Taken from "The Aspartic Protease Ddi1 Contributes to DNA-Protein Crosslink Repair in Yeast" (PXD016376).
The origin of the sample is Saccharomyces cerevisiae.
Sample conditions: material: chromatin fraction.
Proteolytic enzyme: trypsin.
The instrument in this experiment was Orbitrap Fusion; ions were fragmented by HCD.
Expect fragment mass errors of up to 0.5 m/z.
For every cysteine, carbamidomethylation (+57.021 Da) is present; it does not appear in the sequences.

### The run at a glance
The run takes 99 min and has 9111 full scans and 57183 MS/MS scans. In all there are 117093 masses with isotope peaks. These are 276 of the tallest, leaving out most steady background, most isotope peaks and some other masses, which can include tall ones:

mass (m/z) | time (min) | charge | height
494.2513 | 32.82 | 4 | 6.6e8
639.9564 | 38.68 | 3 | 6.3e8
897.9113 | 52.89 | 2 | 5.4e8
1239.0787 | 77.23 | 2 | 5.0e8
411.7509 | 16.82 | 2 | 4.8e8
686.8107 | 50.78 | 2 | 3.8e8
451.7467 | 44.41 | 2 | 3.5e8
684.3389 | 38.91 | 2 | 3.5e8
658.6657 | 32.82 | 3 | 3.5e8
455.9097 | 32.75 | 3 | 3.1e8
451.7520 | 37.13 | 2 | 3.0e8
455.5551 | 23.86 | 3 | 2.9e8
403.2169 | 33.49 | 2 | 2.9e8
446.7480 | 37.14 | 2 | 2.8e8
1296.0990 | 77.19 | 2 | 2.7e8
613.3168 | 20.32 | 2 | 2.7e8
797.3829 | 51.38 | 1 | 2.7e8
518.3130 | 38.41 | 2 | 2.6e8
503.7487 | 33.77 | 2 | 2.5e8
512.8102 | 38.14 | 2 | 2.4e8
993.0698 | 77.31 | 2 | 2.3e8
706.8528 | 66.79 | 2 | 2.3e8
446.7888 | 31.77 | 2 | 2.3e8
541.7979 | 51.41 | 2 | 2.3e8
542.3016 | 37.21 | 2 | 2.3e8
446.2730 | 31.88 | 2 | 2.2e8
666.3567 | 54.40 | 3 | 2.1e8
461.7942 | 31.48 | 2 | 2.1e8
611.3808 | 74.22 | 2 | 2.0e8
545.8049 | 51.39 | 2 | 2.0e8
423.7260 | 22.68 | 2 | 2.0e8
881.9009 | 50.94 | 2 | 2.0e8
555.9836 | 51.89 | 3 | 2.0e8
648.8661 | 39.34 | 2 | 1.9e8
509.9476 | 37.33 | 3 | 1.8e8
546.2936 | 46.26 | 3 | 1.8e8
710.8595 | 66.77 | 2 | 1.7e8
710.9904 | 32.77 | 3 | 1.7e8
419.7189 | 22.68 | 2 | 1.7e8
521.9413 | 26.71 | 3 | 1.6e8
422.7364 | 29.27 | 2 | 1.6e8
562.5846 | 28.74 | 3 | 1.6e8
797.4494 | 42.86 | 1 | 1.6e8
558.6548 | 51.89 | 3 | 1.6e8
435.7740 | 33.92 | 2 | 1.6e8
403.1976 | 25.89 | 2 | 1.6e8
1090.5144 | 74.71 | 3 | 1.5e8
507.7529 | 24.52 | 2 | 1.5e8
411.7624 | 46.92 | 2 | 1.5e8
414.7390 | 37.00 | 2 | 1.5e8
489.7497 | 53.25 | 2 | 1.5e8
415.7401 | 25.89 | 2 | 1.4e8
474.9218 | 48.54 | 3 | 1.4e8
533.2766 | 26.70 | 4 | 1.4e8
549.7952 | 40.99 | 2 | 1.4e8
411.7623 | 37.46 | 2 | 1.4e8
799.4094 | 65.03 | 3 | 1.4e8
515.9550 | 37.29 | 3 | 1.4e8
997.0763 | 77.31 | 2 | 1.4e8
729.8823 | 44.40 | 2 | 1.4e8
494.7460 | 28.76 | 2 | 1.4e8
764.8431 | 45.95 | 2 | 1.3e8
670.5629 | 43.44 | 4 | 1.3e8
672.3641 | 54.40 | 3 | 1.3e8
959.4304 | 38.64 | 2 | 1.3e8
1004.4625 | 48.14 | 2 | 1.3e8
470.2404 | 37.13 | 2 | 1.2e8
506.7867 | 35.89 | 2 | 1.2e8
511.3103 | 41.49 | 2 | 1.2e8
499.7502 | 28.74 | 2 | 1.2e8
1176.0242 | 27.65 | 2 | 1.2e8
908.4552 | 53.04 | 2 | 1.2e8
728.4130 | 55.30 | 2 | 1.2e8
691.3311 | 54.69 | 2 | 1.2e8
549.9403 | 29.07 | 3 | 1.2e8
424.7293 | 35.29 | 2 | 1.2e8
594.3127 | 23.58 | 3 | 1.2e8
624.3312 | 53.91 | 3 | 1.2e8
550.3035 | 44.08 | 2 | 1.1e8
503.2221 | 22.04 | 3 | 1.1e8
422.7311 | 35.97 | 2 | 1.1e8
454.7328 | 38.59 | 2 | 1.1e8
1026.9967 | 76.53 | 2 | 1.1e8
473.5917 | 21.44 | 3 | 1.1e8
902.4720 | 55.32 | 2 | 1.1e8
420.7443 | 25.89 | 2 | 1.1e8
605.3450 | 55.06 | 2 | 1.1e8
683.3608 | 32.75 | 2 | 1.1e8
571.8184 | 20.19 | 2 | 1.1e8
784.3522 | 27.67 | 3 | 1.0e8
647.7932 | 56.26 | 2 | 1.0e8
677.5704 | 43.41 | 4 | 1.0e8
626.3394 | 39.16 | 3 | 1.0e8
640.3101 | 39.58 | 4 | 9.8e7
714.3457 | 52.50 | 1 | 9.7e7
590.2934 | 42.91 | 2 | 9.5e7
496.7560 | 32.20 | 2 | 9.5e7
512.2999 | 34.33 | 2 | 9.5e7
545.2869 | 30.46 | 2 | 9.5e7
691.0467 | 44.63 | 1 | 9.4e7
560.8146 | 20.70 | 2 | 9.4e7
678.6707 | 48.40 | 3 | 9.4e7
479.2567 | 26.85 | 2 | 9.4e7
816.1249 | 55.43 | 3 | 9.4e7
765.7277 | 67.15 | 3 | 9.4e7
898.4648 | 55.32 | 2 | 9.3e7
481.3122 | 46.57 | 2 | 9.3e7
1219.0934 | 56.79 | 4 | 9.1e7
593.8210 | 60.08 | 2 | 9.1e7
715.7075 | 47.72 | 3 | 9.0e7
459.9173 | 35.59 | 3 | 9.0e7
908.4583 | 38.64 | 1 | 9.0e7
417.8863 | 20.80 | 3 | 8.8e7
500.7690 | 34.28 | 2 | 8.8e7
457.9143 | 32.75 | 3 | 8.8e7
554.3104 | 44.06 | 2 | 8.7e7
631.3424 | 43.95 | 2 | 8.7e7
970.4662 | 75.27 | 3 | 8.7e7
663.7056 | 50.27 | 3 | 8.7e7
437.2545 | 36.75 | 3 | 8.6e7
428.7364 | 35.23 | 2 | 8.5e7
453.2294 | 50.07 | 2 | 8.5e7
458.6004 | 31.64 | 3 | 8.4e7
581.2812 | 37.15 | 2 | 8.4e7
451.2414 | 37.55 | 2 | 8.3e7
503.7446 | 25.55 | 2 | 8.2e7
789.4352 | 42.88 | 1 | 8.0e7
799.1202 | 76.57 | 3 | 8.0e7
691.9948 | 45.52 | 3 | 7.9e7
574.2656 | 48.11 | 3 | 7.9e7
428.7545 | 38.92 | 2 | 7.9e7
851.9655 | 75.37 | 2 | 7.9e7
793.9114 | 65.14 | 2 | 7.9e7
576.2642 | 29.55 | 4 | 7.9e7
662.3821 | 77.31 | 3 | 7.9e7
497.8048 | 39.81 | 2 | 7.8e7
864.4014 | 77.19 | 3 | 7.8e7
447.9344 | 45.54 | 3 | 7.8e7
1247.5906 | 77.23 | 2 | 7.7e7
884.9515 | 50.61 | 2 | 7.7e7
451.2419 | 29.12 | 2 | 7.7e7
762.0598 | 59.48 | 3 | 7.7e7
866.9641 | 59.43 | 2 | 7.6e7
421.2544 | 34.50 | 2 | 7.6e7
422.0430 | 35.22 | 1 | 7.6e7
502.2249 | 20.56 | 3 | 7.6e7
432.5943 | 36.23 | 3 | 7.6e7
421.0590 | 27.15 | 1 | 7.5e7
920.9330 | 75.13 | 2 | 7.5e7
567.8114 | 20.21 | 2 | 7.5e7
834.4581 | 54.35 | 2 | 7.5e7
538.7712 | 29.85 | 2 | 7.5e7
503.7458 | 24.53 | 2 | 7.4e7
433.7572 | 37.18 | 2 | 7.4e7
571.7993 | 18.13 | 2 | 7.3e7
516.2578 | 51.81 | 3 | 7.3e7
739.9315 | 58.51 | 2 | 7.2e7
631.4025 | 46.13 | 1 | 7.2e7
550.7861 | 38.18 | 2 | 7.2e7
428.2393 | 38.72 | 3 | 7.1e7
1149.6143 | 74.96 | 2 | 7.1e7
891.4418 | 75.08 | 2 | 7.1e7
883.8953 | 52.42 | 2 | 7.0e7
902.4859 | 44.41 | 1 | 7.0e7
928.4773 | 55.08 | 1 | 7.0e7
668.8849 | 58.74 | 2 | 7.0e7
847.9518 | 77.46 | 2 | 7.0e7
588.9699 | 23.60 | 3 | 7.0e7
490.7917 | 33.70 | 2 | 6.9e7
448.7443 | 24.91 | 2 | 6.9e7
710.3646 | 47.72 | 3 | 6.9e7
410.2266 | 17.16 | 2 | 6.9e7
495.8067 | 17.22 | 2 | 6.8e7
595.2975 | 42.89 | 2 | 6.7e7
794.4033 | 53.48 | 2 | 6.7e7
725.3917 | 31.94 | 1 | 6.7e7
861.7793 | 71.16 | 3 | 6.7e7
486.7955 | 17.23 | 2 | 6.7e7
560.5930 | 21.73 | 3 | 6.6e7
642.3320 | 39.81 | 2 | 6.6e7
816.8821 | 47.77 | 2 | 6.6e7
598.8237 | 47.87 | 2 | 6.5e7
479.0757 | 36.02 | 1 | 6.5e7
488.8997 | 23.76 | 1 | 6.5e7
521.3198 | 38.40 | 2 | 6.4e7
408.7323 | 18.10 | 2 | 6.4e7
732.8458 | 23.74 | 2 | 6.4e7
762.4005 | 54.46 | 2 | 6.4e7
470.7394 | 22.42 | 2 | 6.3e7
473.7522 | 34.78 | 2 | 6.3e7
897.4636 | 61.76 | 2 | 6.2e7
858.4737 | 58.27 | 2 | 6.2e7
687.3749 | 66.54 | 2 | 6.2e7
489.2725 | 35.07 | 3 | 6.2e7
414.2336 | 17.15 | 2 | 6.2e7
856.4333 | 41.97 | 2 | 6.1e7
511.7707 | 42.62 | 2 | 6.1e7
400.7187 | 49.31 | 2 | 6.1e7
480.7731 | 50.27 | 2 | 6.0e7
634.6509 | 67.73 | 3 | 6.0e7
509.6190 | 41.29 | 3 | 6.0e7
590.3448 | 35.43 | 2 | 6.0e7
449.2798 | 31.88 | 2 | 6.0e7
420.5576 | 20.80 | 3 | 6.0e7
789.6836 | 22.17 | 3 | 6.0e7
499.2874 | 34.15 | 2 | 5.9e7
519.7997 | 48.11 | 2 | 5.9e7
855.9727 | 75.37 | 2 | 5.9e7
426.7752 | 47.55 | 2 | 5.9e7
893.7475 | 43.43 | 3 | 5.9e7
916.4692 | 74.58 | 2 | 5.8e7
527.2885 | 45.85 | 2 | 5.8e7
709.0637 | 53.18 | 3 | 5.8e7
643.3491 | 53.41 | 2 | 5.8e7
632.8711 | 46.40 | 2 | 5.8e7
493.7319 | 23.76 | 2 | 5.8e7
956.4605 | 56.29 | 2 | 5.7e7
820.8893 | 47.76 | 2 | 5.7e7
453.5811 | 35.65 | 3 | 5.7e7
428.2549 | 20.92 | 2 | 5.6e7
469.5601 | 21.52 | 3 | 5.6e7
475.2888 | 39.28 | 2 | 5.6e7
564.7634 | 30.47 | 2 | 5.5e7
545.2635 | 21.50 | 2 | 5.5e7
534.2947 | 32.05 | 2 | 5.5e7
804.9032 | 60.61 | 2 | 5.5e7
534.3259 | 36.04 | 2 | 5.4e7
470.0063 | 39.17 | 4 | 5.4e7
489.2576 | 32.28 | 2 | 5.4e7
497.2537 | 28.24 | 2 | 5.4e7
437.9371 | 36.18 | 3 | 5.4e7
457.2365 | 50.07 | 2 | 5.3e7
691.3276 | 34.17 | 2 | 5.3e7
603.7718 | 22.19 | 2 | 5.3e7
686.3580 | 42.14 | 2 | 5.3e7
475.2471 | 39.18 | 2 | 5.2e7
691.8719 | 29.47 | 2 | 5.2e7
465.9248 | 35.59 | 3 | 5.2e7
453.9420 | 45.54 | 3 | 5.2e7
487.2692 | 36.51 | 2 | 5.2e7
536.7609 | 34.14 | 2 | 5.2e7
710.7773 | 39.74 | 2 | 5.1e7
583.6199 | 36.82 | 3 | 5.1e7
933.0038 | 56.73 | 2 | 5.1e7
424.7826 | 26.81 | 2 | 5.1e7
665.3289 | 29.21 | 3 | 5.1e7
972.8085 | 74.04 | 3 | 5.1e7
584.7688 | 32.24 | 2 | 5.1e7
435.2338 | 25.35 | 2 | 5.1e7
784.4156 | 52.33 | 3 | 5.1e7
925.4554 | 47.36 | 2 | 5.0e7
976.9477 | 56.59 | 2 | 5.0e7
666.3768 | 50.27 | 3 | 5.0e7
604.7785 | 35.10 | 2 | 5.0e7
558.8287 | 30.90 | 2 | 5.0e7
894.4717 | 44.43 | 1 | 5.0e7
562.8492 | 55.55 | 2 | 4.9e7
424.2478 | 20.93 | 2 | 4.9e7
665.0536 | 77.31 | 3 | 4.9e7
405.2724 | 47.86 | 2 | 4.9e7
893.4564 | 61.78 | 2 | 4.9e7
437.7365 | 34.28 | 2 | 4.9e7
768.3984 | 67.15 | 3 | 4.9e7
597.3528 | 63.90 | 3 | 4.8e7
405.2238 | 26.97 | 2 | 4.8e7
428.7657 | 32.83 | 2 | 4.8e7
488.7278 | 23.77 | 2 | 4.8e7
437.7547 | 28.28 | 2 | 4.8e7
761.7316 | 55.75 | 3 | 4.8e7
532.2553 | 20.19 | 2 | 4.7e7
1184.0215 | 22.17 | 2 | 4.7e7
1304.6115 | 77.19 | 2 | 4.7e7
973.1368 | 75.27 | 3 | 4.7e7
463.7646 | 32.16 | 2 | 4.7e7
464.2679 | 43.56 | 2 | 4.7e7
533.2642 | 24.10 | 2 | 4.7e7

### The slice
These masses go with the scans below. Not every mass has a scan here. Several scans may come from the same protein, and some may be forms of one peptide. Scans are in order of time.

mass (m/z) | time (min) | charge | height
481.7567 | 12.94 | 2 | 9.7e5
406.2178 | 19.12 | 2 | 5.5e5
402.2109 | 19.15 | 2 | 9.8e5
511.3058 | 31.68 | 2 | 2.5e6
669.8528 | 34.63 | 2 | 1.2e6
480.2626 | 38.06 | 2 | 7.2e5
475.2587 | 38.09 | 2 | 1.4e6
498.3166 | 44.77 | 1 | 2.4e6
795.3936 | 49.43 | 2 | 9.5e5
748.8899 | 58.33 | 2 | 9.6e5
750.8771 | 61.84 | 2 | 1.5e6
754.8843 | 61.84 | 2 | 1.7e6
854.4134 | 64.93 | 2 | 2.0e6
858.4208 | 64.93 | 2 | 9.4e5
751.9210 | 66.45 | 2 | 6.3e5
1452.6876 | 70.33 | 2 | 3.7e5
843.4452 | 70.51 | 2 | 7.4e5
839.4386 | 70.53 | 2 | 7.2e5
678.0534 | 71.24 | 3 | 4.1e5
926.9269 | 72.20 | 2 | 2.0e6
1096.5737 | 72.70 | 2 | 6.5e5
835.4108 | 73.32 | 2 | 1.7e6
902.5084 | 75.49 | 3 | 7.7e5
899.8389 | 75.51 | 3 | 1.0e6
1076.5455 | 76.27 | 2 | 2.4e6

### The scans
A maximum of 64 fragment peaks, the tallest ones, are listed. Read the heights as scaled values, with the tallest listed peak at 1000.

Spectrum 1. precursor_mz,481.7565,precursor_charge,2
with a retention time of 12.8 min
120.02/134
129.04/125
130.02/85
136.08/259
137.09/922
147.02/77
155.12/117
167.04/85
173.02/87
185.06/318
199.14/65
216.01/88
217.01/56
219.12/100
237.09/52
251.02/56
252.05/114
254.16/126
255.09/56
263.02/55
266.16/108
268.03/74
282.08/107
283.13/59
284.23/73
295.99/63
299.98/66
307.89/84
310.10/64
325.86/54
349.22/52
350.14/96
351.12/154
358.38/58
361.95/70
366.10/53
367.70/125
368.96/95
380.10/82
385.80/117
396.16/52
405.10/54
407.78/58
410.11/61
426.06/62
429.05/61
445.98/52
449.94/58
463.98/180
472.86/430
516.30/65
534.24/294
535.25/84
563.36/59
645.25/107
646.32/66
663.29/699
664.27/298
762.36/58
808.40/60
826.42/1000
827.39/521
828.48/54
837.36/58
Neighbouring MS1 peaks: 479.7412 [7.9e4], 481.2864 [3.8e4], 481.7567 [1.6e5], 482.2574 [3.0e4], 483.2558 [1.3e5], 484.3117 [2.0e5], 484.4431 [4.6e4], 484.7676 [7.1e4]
Labelled peaks: 185.06 [y1]; 284.23 [y2]; 534.24 [y4]; 663.29 [y5]; 826.42 [y6]; 167.04 [y1-H2O]; 266.16 [y2-H2O]; 645.25 [y5-H2O]; 808.40 [y6-H2O]; 282.08 [b2-H2O]; 472.86 [precursor-H2O^2+]; 136.08 [imm(Y)]; 535.25 [y4 M+1]; 664.27 [y5 M+1]; 827.39 [y6 M+1]
Candidates:
1. K(+8.01)YESYVR(+10.01)	near certain

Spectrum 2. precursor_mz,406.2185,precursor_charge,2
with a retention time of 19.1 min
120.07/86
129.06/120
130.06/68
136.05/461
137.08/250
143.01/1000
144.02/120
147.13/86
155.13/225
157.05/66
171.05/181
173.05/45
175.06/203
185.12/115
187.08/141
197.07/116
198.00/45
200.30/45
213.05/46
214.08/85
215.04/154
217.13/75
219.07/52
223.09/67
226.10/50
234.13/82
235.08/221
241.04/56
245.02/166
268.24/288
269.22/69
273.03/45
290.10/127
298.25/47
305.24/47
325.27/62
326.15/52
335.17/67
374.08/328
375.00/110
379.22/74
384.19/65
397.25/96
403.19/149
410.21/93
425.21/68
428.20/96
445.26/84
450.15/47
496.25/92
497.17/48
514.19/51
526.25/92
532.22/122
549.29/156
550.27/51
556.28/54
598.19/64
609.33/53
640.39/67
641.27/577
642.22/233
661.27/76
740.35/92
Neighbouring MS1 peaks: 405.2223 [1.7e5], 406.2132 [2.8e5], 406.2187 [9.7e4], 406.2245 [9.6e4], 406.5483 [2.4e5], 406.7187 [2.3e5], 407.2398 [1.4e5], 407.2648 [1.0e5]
Labelled peaks: 155.13 [y1]; 268.24 [y2]; 641.27 [y5]; 740.35 [y6]; 171.05 [b2]; 379.22 [y3-H2O]; 143.01 [a2]; 526.25 [y4 or b5-H2O]; 642.22 [y5 M+1]
Candidates:
1. AVDEELK(+8.01)	near certain

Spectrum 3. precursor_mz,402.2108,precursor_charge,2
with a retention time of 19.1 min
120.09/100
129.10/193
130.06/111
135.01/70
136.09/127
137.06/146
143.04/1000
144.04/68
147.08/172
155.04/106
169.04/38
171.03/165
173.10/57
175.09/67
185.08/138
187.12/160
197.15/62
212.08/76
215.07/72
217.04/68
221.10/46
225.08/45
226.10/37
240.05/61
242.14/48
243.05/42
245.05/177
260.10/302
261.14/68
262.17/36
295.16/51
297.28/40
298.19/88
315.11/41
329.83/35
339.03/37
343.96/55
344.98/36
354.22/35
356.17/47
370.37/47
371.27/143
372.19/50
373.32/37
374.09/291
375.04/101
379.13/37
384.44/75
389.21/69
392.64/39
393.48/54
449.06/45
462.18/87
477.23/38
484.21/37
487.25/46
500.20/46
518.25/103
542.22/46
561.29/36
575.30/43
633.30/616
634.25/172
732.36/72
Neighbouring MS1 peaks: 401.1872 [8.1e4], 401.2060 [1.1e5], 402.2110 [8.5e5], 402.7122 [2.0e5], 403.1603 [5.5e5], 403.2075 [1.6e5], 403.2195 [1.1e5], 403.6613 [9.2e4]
Compared with scan 2, the neutral mass is about 8.02 Da lighter. The peaks in common include scan 2's b2. Shifted by that mass: that scan's y1 to 147.08, y2 to 260.10, y5 to 633.30, y6 to 732.36.
Labelled peaks: 147.08 [y1]; 260.10 [y2]; 389.21 [y3]; 518.25 [y4]; 633.30 [y5]; 732.36 [y6]; 171.03 [b2]; 129.10 [y1-H2O]; 242.14 [y2-H2O]; 371.27 [y3-H2O]; 500.20 [y4-H2O]; 143.04 [a2]; 634.25 [y5 M+1]
Candidates:
1. AVDEELK	near certain

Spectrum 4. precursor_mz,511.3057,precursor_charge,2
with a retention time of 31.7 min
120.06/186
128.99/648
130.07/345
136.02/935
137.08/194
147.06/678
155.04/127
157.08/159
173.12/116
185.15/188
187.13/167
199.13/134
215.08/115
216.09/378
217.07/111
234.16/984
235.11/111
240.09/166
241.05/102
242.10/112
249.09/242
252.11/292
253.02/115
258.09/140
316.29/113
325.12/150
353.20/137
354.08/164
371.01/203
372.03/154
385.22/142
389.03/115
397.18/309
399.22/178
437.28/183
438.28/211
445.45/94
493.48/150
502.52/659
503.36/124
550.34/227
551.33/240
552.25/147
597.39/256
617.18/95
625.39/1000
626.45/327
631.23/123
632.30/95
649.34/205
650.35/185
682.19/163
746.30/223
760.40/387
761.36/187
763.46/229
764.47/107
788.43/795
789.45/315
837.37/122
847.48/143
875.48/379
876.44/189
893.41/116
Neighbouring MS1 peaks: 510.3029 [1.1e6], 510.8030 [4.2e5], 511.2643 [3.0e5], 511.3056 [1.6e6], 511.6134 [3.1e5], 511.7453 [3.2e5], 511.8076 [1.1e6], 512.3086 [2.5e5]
Labelled peaks: 147.06 [y1]; 234.16 [y2]; 397.18 [y3]; 399.22 [b3]; 625.39 [b5]; 788.43 [b6]; 875.48 [b7]; 216.09 [y2-H2O]; 252.11 [b2-H2O]; 242.10 [a2]; 597.39 [a5]; 128.99 [a1 or y1-H2O]; 847.48 [y7-H2O or a7]; 502.52 [precursor-H2O^2+]; 136.02 [imm(Y)]; 626.45 [b5 M+1]; 789.45 [b6 M+1]; 876.44 [b7 M+1]
Candidates:
1. RIELLYSK	very likely

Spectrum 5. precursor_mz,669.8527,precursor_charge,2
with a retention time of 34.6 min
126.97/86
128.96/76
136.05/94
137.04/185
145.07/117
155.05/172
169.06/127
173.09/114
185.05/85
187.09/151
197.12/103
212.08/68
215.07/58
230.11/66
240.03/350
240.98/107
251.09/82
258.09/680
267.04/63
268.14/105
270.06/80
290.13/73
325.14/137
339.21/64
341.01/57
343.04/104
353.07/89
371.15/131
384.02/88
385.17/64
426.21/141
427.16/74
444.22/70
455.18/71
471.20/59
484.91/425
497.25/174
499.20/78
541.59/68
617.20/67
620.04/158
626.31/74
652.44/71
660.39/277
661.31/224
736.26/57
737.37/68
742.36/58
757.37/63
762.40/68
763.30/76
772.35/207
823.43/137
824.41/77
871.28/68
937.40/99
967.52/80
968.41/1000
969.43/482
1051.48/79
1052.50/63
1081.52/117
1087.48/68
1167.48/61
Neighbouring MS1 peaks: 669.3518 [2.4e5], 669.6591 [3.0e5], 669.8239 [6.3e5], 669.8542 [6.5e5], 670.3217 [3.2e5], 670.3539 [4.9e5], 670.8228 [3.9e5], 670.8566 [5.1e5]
Labelled peaks: 155.05 [y1]; 772.35 [y7]; 871.28 [y8]; 968.41 [y9]; 484.91 [y9^2+]; 1081.52 [y10]; 258.09 [b2]; 371.15 [b3]; 137.04 [y1-H2O]; 325.14 [y3-H2O]; 240.03 [b2-H2O]; 353.07 [b3-H2O]; 1167.48 [b11-NH3]; 230.11 [a2]; 626.31 [a6]; 969.43 [y9 M+1]
Candidates:
1. EQIPVSNIDSTK(+8.01)	near certain

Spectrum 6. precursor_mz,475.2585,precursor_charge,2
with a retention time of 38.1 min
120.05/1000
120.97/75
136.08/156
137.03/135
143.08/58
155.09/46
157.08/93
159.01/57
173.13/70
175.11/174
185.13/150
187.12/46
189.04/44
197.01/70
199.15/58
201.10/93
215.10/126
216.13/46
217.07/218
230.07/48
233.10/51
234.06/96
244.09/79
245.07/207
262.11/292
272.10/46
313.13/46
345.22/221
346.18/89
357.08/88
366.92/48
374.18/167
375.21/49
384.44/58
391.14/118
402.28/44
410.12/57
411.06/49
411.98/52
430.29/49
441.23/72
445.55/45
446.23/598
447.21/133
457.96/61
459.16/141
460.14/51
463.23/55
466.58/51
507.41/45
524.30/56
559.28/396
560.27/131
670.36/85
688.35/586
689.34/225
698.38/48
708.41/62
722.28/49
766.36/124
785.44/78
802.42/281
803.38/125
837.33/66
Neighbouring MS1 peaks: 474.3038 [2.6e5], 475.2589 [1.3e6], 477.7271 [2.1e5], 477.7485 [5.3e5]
Labelled peaks: 175.11 [y1]; 345.22 [y3]; 446.23 [y4]; 559.28 [y5]; 688.35 [y6]; 802.42 [y7]; 262.11 [b2]; 391.14 [b3]; 157.08 [y1-H2O]; 670.36 [y6-H2O]; 785.44 [y7-NH3]; 244.09 [b2-H2O]; 245.07 [b2-NH3]; 374.18 [b3-NH3]; 234.06 [a2]; 375.21 [b3-NH3 M+1]; 447.21 [y4 M+1]; 560.27 [y5 M+1]; 689.34 [y6 M+1]; 803.38 [y7 M+1]
Candidates:
1. FNELTGLR	near certain

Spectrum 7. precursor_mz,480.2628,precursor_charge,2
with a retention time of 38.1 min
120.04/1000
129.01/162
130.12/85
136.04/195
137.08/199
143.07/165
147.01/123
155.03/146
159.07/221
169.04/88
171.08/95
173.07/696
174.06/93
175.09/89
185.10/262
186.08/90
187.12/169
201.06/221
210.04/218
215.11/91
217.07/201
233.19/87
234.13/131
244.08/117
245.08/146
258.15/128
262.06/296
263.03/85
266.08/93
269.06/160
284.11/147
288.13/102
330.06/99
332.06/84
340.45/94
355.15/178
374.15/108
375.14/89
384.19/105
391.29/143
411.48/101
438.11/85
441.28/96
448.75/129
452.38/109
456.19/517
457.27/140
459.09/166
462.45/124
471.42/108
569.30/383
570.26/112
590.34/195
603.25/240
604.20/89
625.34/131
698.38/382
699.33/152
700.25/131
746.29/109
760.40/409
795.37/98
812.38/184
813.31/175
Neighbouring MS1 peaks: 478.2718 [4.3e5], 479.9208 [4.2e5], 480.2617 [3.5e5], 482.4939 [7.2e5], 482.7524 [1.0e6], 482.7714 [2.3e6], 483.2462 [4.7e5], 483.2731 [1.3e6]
Compared with scan 6, the neutral mass is about 10.01 Da heavier. Shared peaks include scan 6's b2. Shifted by that mass: that scan's y1 to 185.10, y3 to 355.15, y4 to 456.19, y5 to 569.30, y6 to 698.38.
Labelled peaks: 185.10 [y1]; 355.15 [y3]; 456.19 [y4]; 569.30 [y5]; 698.38 [y6]; 812.38 [y7]; 262.06 [b2]; 795.37 [y7-NH3]; 244.08 [b2-H2O]; 245.08 [b2-NH3]; 374.15 [b3-NH3]; 234.13 [a2]; 471.42 [precursor-H2O^2+]; 457.27 [y4 M+1]; 570.26 [y5 M+1]; 699.33 [y6 M+1]
Candidates:
1. FNELTGLR(+10.01)	near certain

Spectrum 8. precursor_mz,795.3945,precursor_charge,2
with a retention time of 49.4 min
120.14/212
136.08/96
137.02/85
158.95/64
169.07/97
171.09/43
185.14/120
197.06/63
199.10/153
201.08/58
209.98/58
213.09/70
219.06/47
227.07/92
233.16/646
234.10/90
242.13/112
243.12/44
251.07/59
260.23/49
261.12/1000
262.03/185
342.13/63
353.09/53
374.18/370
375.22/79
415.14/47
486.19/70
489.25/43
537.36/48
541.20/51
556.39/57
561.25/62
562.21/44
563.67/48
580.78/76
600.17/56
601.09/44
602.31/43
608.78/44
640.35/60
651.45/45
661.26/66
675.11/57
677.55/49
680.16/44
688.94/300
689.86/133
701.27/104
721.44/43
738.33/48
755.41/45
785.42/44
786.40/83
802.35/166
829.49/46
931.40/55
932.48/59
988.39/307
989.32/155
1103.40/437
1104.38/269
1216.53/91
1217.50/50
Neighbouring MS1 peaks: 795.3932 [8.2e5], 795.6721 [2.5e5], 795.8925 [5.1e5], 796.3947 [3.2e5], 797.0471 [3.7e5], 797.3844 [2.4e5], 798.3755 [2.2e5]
Labelled peaks: 242.13 [y2]; 486.19 [y4]; 600.17 [y5]; 701.27 [y6]; 802.35 [y7]; 931.40 [y8]; 988.39 [y9]; 1103.40 [y10]; 1216.53 [y11]; 608.78 [y11^2+]; 261.12 [b2]; 374.18 [b3]; 602.31 [b5]; 353.09 [y3-H2O]; 233.16 [a2]; 786.40 [precursor-H2O^2+]; 120.14 [imm(F)]; 375.22 [b3 M+1]; 989.32 [y9 M+1]; 1104.38 [y10 M+1]; 1217.50 [y11 M+1]
Candidates:
1. LFIIDGETTNDESK(+8.01)	near certain

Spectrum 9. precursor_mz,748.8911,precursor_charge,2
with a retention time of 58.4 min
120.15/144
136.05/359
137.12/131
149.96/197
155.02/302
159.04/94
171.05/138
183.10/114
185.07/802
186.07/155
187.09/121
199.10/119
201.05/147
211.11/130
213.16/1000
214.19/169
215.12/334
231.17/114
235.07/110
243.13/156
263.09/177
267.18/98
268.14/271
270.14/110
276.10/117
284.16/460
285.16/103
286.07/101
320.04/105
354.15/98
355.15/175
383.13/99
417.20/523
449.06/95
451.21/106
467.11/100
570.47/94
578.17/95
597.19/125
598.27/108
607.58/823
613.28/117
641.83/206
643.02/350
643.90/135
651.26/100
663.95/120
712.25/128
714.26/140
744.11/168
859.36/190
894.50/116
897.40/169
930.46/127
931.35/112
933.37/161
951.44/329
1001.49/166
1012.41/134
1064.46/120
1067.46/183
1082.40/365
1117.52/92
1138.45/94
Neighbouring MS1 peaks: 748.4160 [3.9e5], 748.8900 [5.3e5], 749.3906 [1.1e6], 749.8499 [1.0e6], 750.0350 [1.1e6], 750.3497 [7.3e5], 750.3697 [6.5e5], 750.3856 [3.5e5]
Labelled peaks: 155.02 [y1]; 270.14 [y2]; 383.13 [y3]; 597.19 [y5]; 712.25 [y6]; 859.36 [y7]; 930.46 [y8]; 1001.49 [y9]; 607.58 [y11^2+]; 643.02 [y12^2+]; 213.16 [b2]; 284.16 [b3]; 185.07 [a2]; 120.15 [imm(F)]
Candidates:
1. VIAPDAAFDDVLDK(+8.01)	near certain

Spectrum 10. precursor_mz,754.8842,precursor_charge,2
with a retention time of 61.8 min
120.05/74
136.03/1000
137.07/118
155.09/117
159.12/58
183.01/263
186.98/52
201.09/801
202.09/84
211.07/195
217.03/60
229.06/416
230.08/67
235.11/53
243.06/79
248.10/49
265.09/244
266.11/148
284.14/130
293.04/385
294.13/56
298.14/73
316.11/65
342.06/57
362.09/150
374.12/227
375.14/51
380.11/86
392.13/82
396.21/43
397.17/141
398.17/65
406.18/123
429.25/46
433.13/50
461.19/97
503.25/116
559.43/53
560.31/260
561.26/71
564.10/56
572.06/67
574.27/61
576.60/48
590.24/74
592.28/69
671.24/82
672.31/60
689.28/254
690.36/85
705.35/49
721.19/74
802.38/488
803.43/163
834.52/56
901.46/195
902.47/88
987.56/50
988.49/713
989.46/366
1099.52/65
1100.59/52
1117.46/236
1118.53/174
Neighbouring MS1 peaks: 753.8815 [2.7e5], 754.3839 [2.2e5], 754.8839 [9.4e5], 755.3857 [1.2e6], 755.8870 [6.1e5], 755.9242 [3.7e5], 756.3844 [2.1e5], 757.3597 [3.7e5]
Labelled peaks: 155.09 [y1]; 284.14 [y2]; 397.17 [y3]; 560.31 [y4]; 689.28 [y5]; 802.38 [y6]; 901.46 [y7]; 988.49 [y8]; 1117.46 [y9]; 559.43 [y9^2+]; 229.06 [b2]; 392.13 [b3]; 380.11 [y3-NH3]; 671.24 [y5-H2O]; 1099.52 [y9-H2O]; 211.07 [b2-H2O]; 374.12 [b3-H2O]; 503.25 [b4-H2O]; 590.24 [b5-H2O]; 201.09 [a2]; 136.03 [imm(Y)]; 561.26 [y4 M+1]; 803.43 [y6 M+1]; 902.47 [y7 M+1]; 989.46 [y8 M+1]; 1118.53 [y9 M+1]
Candidates:
1. EVYESVIEYIEK(+8.01)	near certain

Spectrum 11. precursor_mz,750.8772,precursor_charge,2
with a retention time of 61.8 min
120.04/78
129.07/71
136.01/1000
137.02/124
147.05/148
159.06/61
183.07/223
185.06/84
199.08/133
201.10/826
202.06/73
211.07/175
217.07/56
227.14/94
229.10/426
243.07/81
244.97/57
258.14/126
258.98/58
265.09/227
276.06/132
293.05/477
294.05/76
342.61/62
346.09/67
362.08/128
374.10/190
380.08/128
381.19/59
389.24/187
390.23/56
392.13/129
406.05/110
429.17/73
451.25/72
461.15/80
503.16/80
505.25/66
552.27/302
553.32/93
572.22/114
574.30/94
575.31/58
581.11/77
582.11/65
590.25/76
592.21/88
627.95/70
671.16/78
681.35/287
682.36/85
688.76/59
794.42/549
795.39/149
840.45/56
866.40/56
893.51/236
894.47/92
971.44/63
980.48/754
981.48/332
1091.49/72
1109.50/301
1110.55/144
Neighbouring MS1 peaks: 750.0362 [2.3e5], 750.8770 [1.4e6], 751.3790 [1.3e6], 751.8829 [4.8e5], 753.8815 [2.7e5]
Compared with scan 10, the neutral mass is about 8.01 Da lighter. Recurring here: that scan's b2 and b3. Moved by the same mass: that scan's y1 to 147.05, y2 to 276.06, y3 to 389.24, y4 to 552.27, y5 to 681.35.
Labelled peaks: 147.05 [y1]; 276.06 [y2]; 389.24 [y3]; 552.27 [y4]; 681.35 [y5]; 794.42 [y6]; 893.51 [y7]; 980.48 [y8]; 1109.50 [y9]; 229.10 [b2]; 392.13 [b3]; 129.07 [y1-H2O]; 258.14 [y2-H2O]; 1091.49 [y9-H2O]; 211.07 [b2-H2O]; 374.10 [b3-H2O]; 503.16 [b4-H2O]; 590.25 [b5-H2O]; 201.10 [a2]; 136.01 [imm(Y)]; 390.23 [y3 M+1]; 553.32 [y4 M+1]; 682.36 [y5 M+1]; 795.39 [y6 M+1]; 894.47 [y7 M+1]; 981.48 [y8 M+1]; 1110.55 [y9 M+1]
Candidates:
1. EVYESVIEYIEK	near certain

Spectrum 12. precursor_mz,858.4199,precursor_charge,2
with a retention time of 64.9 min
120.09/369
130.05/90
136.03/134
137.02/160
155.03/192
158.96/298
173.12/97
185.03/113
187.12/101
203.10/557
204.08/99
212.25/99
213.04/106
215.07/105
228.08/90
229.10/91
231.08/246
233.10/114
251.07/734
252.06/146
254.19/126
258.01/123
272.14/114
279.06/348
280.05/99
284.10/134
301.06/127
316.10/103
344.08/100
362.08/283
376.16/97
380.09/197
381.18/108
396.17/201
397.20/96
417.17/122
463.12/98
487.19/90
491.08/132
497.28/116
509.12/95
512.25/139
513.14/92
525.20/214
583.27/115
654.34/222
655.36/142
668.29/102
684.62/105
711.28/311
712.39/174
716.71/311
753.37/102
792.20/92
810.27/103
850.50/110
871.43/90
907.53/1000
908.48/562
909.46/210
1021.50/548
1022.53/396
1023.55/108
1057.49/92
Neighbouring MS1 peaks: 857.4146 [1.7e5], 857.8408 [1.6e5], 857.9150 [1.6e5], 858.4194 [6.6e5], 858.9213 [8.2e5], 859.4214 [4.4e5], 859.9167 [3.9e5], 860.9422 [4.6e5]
Labelled peaks: 155.03 [y1]; 254.19 [y2]; 396.17 [y4]; 525.20 [y5]; 711.28 [y6]; 810.27 [y7]; 907.53 [y8]; 1021.50 [y9]; 279.06 [b2]; 380.09 [b3]; 509.12 [b4]; 137.02 [y1-H2O]; 362.08 [b3-H2O]; 491.08 [b4-H2O]; 792.20 [b6-NH3]; 251.07 [a2]; 158.96 [imm(W)]; 712.39 [y6 M+1]; 908.48 [y8 M+1]; 1022.53 [y9 M+1]
Candidates:
1. FMTEWNPVWEAAVK(+8.01)	near certain

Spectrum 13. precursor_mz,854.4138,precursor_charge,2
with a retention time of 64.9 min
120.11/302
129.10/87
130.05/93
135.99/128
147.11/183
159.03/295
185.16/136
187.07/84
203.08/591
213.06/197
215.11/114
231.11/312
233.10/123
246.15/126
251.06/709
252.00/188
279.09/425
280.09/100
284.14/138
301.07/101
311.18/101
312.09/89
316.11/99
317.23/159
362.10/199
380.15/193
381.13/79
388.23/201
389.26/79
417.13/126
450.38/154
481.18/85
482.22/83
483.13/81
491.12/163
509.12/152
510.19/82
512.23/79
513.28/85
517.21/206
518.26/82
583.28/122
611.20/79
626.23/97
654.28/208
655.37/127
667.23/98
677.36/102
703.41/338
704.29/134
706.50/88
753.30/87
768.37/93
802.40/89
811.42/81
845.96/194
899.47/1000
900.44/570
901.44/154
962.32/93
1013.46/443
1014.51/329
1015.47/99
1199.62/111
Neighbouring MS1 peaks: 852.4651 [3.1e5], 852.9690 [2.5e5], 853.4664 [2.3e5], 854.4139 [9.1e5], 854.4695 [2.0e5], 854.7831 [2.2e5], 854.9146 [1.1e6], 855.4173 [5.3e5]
Against scan 12, this peptide measures about 8.01 Da lighter. Shared peaks include scan 12's b2, b3 and b4. Moved by the same mass: that scan's y1 to 147.11, y2 to 246.15, y4 to 388.23, y5 to 517.21, y6 to 703.41.
Labelled peaks: 147.11 [y1]; 246.15 [y2]; 317.23 [y3]; 388.23 [y4]; 517.21 [y5]; 703.41 [y6]; 802.40 [y7]; 899.47 [y8]; 450.38 [y8^2+]; 1013.46 [y9]; 1199.62 [y10]; 279.09 [b2]; 380.15 [b3]; 509.12 [b4]; 129.10 [y1-H2O]; 130.05 [y1-NH3]; 362.10 [b3-H2O]; 491.12 [b4-H2O]; 251.06 [a2]; 481.18 [a4]; 667.23 [a5]; 159.03 [imm(W)]; 518.26 [y5 M+1]; 704.29 [y6 M+1]; 900.44 [y8 M+1]; 1014.51 [y9 M+1]
Candidates:
1. FMTEWNPVWEAAVK	near certain

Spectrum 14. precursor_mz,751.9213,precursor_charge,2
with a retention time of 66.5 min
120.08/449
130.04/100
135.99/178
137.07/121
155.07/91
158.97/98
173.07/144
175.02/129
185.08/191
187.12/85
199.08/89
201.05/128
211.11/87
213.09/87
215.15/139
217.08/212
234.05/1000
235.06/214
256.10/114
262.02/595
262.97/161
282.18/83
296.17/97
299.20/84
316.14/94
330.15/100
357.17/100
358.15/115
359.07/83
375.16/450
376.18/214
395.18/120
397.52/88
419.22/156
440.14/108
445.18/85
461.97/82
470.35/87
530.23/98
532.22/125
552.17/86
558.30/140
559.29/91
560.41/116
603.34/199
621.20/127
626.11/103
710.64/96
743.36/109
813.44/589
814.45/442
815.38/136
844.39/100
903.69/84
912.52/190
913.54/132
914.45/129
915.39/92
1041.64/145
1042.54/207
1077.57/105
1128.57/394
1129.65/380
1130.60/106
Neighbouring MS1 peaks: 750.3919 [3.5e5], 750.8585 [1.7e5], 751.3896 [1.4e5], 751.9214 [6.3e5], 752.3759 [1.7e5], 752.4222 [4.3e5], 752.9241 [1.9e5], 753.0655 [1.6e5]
Labelled peaks: 155.07 [y1]; 256.10 [y2]; 419.22 [y3]; 532.22 [y4]; 603.34 [y5]; 813.44 [y7]; 912.52 [y8]; 1041.64 [y9]; 1128.57 [y10]; 262.02 [b2]; 375.16 [b3]; 357.17 [b3-H2O]; 358.15 [b3-NH3]; 445.18 [b4-NH3]; 234.05 [a2]; 120.08 [imm(F)]; 135.99 [imm(Y)]; 913.54 [y8 M+1]
Candidates:
1. NFLSEVPLALYTK(+8.01)	near certain

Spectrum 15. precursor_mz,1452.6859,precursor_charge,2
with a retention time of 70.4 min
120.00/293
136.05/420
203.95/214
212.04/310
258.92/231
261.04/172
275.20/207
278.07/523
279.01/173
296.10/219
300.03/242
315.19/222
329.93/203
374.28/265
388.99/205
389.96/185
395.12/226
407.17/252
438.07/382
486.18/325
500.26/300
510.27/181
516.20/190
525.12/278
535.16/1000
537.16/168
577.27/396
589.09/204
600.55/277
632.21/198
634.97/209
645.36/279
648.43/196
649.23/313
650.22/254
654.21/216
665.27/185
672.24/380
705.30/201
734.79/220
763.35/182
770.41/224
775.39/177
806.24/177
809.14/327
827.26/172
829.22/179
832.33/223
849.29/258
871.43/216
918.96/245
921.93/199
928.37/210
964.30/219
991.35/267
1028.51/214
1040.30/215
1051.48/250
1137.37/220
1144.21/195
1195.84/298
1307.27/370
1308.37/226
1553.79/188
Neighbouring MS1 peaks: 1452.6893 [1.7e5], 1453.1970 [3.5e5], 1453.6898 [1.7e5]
Labelled peaks: 275.20 [y2]; 438.07 [y3]; 535.16 [y4]; 649.23 [y5]; 849.29 [y7]; 1137.37 [y10]; 1307.27 [y12]; 1553.79 [y14]; 278.07 [b2]; 407.17 [b3]; 827.26 [b7]; 632.21 [y5-NH3]; 832.33 [y7-NH3]; 261.04 [b2-NH3]; 388.99 [b3-H2O]; 537.16 [b4-NH3]; 665.27 [b5-H2O]; 809.14 [b7-H2O]; 120.00 [imm(F)]; 1308.37 [y12 M+1]
Candidates:
1. YNEFEGSPNSLLFVLGSSNAENPYQK	very likely

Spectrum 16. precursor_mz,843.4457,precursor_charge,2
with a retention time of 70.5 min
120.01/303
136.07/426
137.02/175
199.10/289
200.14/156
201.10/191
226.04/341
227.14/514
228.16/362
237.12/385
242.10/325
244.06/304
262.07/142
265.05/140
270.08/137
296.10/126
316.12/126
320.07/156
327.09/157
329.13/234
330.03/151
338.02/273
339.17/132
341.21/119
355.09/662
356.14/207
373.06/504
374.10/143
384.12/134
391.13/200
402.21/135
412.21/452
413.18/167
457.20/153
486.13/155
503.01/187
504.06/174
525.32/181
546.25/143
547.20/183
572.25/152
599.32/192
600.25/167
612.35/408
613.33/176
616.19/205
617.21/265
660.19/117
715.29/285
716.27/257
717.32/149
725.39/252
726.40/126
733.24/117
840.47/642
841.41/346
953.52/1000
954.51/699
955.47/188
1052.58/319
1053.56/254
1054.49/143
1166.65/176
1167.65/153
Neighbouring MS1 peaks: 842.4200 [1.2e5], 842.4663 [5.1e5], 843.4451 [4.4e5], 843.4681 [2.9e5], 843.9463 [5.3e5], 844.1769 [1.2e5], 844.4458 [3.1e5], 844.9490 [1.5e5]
Labelled peaks: 242.10 [y2]; 412.21 [y4]; 525.32 [y5]; 612.35 [y6]; 725.39 [y7]; 840.47 [y8]; 953.52 [y9]; 1052.58 [y10]; 1166.65 [y11]; 244.06 [b2]; 373.06 [b3]; 733.24 [b6]; 226.04 [b2-H2O]; 616.19 [b5-H2O]; 617.21 [b5-NH3]; 715.29 [b6-H2O]; 355.09 [b3-H2O or y3]; 120.01 [imm(F)]; 374.10 [b3 M+1]; 413.18 [y4 M+1]; 613.33 [y6 M+1]; 726.40 [y7 M+1]; 841.41 [y8 M+1]; 954.51 [y9 M+1]; 1053.56 [y10 M+1]; 1167.65 [y11 M+1]
Candidates:
1. ENEFNVIDISLGLSK(+8.01)	near certain

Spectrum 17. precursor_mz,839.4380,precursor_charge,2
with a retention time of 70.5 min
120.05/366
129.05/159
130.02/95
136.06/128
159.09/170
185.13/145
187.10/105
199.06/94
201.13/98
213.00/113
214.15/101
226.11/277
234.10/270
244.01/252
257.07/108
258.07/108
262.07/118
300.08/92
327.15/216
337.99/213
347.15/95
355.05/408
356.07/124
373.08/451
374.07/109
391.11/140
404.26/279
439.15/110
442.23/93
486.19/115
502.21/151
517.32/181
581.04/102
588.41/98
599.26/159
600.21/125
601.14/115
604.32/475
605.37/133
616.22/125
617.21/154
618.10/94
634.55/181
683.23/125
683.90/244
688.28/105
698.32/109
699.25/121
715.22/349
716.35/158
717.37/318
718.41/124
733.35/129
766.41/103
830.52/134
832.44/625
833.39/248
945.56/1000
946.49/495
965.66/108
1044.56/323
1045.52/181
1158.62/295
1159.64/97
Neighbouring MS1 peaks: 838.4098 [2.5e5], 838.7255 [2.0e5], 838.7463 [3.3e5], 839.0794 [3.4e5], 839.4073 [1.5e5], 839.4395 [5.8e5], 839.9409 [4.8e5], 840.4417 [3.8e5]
Compared with scan 16, this peptide measures about 8.02 Da lighter. The peaks in common include scan 16's b2, b3 and b6. Shifted by that mass: scan 16's y2 to 234.10, y4 to 404.26, y5 to 517.32, y6 to 604.32, y7 to 717.37.
Labelled peaks: 234.10 [y2]; 347.15 [y3]; 404.26 [y4]; 517.32 [y5]; 604.32 [y6]; 717.37 [y7]; 832.44 [y8]; 945.56 [y9]; 1044.56 [y10]; 1158.62 [y11]; 244.01 [b2]; 373.08 [b3]; 733.35 [b6]; 129.05 [y1-H2O]; 226.11 [b2-H2O]; 355.05 [b3-H2O]; 502.21 [b4-H2O]; 616.22 [b5-H2O]; 617.21 [b5-NH3]; 715.22 [b6-H2O]; 830.52 [precursor-H2O^2+]; 120.05 [imm(F)]; 374.07 [b3 M+1]; 605.37 [y6 M+1]; 716.35 [b6-H2O M+1]; 718.41 [y7 M+1]; 833.39 [y8 M+1]; 946.49 [y9 M+1]; 1045.52 [y10 M+1]; 1159.64 [y11 M+1]
Candidates:
1. ENEFNVIDISLGLSK	near certain

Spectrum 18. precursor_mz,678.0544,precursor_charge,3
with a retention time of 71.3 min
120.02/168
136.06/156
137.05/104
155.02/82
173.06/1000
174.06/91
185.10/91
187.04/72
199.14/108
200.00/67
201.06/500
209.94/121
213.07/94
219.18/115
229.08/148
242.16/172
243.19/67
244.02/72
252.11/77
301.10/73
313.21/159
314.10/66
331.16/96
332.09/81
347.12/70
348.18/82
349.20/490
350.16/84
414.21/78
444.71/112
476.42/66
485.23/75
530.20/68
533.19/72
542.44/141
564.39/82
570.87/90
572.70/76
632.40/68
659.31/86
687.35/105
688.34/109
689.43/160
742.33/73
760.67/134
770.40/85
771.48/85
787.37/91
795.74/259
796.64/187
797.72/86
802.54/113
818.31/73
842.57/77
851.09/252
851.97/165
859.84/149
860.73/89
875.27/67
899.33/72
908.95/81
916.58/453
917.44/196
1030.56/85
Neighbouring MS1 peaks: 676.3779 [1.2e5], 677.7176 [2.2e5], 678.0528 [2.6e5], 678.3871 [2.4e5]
Labelled peaks: 155.02 [y1]; 252.11 [y2]; 349.20 [y3]; 485.23 [y4]; 542.44 [y5]; 689.43 [y6]; 802.54 [y7]; 1030.56 [y9]; 572.70 [y10^2+]; 687.35 [y12^2+]; 760.67 [y13^2+]; 859.84 [y15^2+]; 916.58 [y16^2+]; 201.06 [b2]; 842.57 [b15^2+]; 331.16 [y3-H2O]; 851.09 [y15-H2O^2+]; 742.33 [b7-NH3]; 173.06 [a2]; 414.21 [a4]; 632.40 [a6]; 120.02 [imm(F)]; 350.16 [y3 M+1]
Candidates:
1. TVLQAFVENLDIFGK(+8.01)PPK(+8.01)	near certain

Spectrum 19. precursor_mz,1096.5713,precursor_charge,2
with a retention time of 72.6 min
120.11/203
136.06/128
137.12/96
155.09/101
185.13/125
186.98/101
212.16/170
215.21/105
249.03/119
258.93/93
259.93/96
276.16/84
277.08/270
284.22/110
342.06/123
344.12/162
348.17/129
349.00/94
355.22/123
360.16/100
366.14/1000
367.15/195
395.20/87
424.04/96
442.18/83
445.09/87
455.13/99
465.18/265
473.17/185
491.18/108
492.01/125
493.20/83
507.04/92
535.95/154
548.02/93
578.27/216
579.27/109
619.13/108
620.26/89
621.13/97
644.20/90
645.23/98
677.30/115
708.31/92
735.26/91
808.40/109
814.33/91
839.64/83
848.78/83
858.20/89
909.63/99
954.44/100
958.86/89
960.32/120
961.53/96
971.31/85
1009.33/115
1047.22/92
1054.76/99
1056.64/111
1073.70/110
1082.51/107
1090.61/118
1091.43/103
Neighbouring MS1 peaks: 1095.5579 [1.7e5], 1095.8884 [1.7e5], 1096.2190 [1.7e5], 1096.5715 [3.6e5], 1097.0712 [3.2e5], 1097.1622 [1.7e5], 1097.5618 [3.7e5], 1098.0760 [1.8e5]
Labelled peaks: 155.09 [y1]; 366.14 [y3]; 465.18 [y4]; 578.27 [y5]; 677.30 [y6]; 277.08 [b2]; 491.18 [b4]; 858.20 [b7]; 971.31 [b8]; 348.17 [y3-H2O]; 258.93 [b2-H2O]; 473.17 [b4-H2O]; 249.03 [a2]; 120.11 [imm(F)]; 136.06 [imm(Y)]; 367.15 [y3 M+1]; 579.27 [y5 M+1]
Candidates:
1. EFLTFYGLNESDVVLVPNK(+8.01)	near certain

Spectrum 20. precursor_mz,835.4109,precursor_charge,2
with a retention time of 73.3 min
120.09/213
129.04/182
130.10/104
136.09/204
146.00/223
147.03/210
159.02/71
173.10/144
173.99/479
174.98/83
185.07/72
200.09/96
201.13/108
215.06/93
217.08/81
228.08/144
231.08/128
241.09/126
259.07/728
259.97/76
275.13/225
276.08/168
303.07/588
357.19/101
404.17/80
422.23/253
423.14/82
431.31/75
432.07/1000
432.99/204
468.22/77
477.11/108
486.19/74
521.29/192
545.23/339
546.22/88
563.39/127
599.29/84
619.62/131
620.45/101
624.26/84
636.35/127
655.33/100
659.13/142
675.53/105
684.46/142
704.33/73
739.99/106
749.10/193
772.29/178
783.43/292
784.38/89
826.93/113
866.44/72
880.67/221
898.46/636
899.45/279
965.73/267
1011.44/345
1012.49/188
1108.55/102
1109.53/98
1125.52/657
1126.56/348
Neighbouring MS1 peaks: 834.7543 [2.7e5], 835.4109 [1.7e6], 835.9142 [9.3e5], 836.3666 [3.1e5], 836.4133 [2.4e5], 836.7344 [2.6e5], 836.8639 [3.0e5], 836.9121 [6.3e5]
Labelled peaks: 147.03 [y1]; 275.13 [y2]; 422.23 [y3]; 521.29 [y4]; 636.35 [y5]; 783.43 [y6]; 898.46 [y7]; 1011.44 [y8]; 1125.52 [y9]; 563.39 [y9^2+]; 684.46 [y11^2+]; 749.10 [y12^2+]; 173.99 [b1]; 303.07 [b2]; 432.07 [b3]; 545.23 [b4]; 659.13 [b5]; 772.29 [b6]; 129.04 [y1-H2O]; 1108.55 [y9-NH3]; 146.00 [a1]; 120.09 [imm(F)]; 423.14 [y3 M+1]; 432.99 [b3 M+1]; 546.22 [b4 M+1]; 784.38 [y6 M+1]; 899.45 [y7 M+1]; 1012.49 [y8 M+1]; 1126.56 [y9 M+1]
Candidates:
1. (+42.01)-MEELNIDFDVFKK	near certain

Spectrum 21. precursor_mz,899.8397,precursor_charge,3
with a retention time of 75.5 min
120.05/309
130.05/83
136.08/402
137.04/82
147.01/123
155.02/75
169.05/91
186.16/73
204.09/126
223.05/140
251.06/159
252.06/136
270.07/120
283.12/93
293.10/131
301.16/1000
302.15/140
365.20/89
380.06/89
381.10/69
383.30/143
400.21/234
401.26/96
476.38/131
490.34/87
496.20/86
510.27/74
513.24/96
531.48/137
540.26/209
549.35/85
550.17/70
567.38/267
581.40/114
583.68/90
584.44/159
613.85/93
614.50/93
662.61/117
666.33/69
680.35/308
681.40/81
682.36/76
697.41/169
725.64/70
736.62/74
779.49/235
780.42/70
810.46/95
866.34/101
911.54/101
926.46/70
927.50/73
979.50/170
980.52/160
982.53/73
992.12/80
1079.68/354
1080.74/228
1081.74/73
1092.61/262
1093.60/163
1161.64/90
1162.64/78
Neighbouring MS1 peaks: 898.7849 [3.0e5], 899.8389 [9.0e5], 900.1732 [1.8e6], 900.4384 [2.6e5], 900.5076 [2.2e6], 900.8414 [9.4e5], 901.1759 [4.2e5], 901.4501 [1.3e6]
Labelled peaks: 147.01 [y1]; 204.09 [y2]; 301.16 [y3]; 400.21 [y4]; 513.24 [y5]; 584.44 [y6]; 697.41 [y7]; 810.46 [y8]; 911.54 [y9]; 982.53 [y10]; 1079.68 [y11]; 613.85 [y12^2+]; 680.35 [b6]; 979.50 [b8]; 490.34 [b8^2+]; 1092.61 [b9]; 736.62 [b12^2+]; 130.05 [y1-NH3]; 186.16 [y2-H2O]; 283.12 [y3-H2O]; 1161.64 [b10-H2O]; 992.12 [b17-H2O^2+]; 866.34 [b7 or y23^3+]; 120.05 [imm(F)]; 136.08 [imm(Y)]; 681.40 [b6 M+1]; 1080.74 [y11 M+1]; 1093.60 [b9 M+1]
Candidates:
1. TTILHNWLLSYEFPATLIALVPGK	near certain

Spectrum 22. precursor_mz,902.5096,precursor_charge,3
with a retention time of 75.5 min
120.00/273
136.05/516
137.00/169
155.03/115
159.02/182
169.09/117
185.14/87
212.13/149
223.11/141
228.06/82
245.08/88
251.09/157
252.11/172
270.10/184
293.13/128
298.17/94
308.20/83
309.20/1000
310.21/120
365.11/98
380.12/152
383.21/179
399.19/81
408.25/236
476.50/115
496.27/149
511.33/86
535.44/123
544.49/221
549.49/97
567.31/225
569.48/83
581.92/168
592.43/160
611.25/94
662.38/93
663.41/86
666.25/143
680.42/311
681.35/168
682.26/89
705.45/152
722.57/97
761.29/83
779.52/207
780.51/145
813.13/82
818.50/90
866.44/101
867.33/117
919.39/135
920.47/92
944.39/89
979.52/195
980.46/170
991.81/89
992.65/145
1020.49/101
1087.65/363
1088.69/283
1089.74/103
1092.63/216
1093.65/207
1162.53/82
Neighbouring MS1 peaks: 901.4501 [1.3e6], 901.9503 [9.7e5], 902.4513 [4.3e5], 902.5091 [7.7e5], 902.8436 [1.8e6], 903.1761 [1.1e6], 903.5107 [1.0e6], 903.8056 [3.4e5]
Against scan 21, the neutral mass is about 8.01 Da heavier. Recurring here: that scan's b6, b8 and b9. Shifted by that mass: that scan's y1 to 155.03, y2 to 212.13, y3 to 309.20, y4 to 408.25, y6 to 592.43.
Labelled peaks: 155.03 [y1]; 212.13 [y2]; 309.20 [y3]; 408.25 [y4]; 592.43 [y6]; 705.45 [y7]; 818.50 [y8]; 1087.65 [y11]; 544.49 [y11^2+]; 680.42 [b6]; 866.44 [b7]; 979.52 [b8]; 1092.63 [b9]; 944.39 [b16^2+]; 298.17 [b3-H2O]; 662.38 [b6-H2O]; 120.00 [imm(F)]; 136.05 [imm(Y)]; 159.02 [imm(W)]; 681.35 [b6 M+1]; 1088.69 [y11 M+1]
Candidates:
1. TTILHNWLLSYEFPATLIALVPGK(+8.01)	near certain

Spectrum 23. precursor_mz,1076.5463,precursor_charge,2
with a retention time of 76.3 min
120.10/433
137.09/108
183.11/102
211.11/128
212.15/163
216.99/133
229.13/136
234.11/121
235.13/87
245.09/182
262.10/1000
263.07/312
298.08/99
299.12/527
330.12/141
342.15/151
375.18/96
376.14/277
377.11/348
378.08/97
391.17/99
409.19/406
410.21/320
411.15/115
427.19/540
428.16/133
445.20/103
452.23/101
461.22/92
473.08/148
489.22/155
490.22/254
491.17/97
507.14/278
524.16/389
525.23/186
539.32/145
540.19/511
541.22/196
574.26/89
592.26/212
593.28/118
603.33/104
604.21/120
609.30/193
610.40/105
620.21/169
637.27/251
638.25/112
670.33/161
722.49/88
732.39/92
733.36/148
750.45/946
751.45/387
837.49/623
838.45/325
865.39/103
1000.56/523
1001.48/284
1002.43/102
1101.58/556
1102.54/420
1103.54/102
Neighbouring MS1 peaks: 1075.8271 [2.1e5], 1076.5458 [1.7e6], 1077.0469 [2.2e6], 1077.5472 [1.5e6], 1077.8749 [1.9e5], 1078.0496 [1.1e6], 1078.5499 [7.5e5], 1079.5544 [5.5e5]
Labelled peaks: 212.15 [y2]; 299.12 [y3]; 427.19 [y4]; 540.19 [y5]; 750.45 [y7]; 837.49 [y8]; 1000.56 [y9]; 1101.58 [y10]; 262.10 [b2]; 409.19 [b3]; 524.16 [b4]; 637.27 [b5]; 865.39 [b7]; 137.09 [y1-H2O]; 245.09 [b2-NH3]; 391.17 [b3-H2O]; 507.14 [b4-NH3]; 620.21 [b5-NH3]; 234.11 [a2]; 609.30 [a5]; 732.39 [b6-H2O or y7-H2O]; 733.36 [b6-NH3 or y7-NH3]; 428.16 [y4 M+1]; 541.22 [y5 M+1]; 638.25 [b5 M+1]; 751.45 [y7 M+1]; 838.45 [y8 M+1]; 1001.48 [y9 M+1]; 1102.54 [y10 M+1]
Candidates:
1. FNFDLLDWTYSPIIQSGK(+8.01)	near certain

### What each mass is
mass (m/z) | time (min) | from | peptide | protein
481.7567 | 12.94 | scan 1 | K(+8.01)YESYVR(+10.01) | SPT16
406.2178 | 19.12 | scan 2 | AVDEELK(+8.01) | SPT16
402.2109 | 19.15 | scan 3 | AVDEELK | SPT16
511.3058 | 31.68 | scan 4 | RIELLYSK | SPT16
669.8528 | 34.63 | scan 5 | EQIPVSNIDSTK(+8.01) | MET10
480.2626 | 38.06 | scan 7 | FNELTGLR(+10.01) | MET10
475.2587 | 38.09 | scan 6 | FNELTGLR | MET10
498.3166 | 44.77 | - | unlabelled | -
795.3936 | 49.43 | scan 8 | LFIIDGETTNDESK(+8.01) | MET10
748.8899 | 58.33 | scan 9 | VIAPDAAFDDVLDK(+8.01) | MET10
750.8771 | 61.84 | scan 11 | EVYESVIEYIEK | SPT16
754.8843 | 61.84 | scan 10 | EVYESVIEYIEK(+8.01) | SPT16
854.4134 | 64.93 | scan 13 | FMTEWNPVWEAAVK | SPT16
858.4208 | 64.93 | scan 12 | FMTEWNPVWEAAVK(+8.01) | SPT16
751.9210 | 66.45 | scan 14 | NFLSEVPLALYTK(+8.01) | MET10
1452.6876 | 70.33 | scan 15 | YNEFEGSPNSLLFVLGSSNAENPYQK | SPT16
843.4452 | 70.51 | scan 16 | ENEFNVIDISLGLSK(+8.01) | SPT16
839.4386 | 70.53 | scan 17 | ENEFNVIDISLGLSK | SPT16
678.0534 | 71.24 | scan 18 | TVLQAFVENLDIFGK(+8.01)PPK(+8.01) | MET10
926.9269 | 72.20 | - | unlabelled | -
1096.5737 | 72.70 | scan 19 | EFLTFYGLNESDVVLVPNK(+8.01) | MET10
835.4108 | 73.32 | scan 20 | (+42.01)-MEELNIDFDVFKK | SPT16
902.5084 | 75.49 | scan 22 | TTILHNWLLSYEFPATLIALVPGK(+8.01) | SPT16
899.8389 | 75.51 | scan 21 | TTILHNWLLSYEFPATLIALVPGK | SPT16
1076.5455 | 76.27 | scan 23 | FNFDLLDWTYSPIIQSGK(+8.01) | SPT16

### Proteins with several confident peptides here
- Scans 1, 2, 3, 4, 10, 11, 12, 13, 15, 16, 17, 20, 21, 22 and 23: 10 peptides of FACT complex subunit SPT16 (SPT16, P32558). These scans cover residues 1-71, 143-171, 205-211, 248-265, 340-351 and 534-540 of its 1035 residues.
- Scans 5, 6, 7, 8, 9, 14, 18 and 19: 7 peptides of Sulfite reductase [NADPH] flavoprotein component (MET10, P39692). These scans cover residues 216-237, 427-438, 503-516, 566-578, 703-721 and 731-748 of its 1035 residues.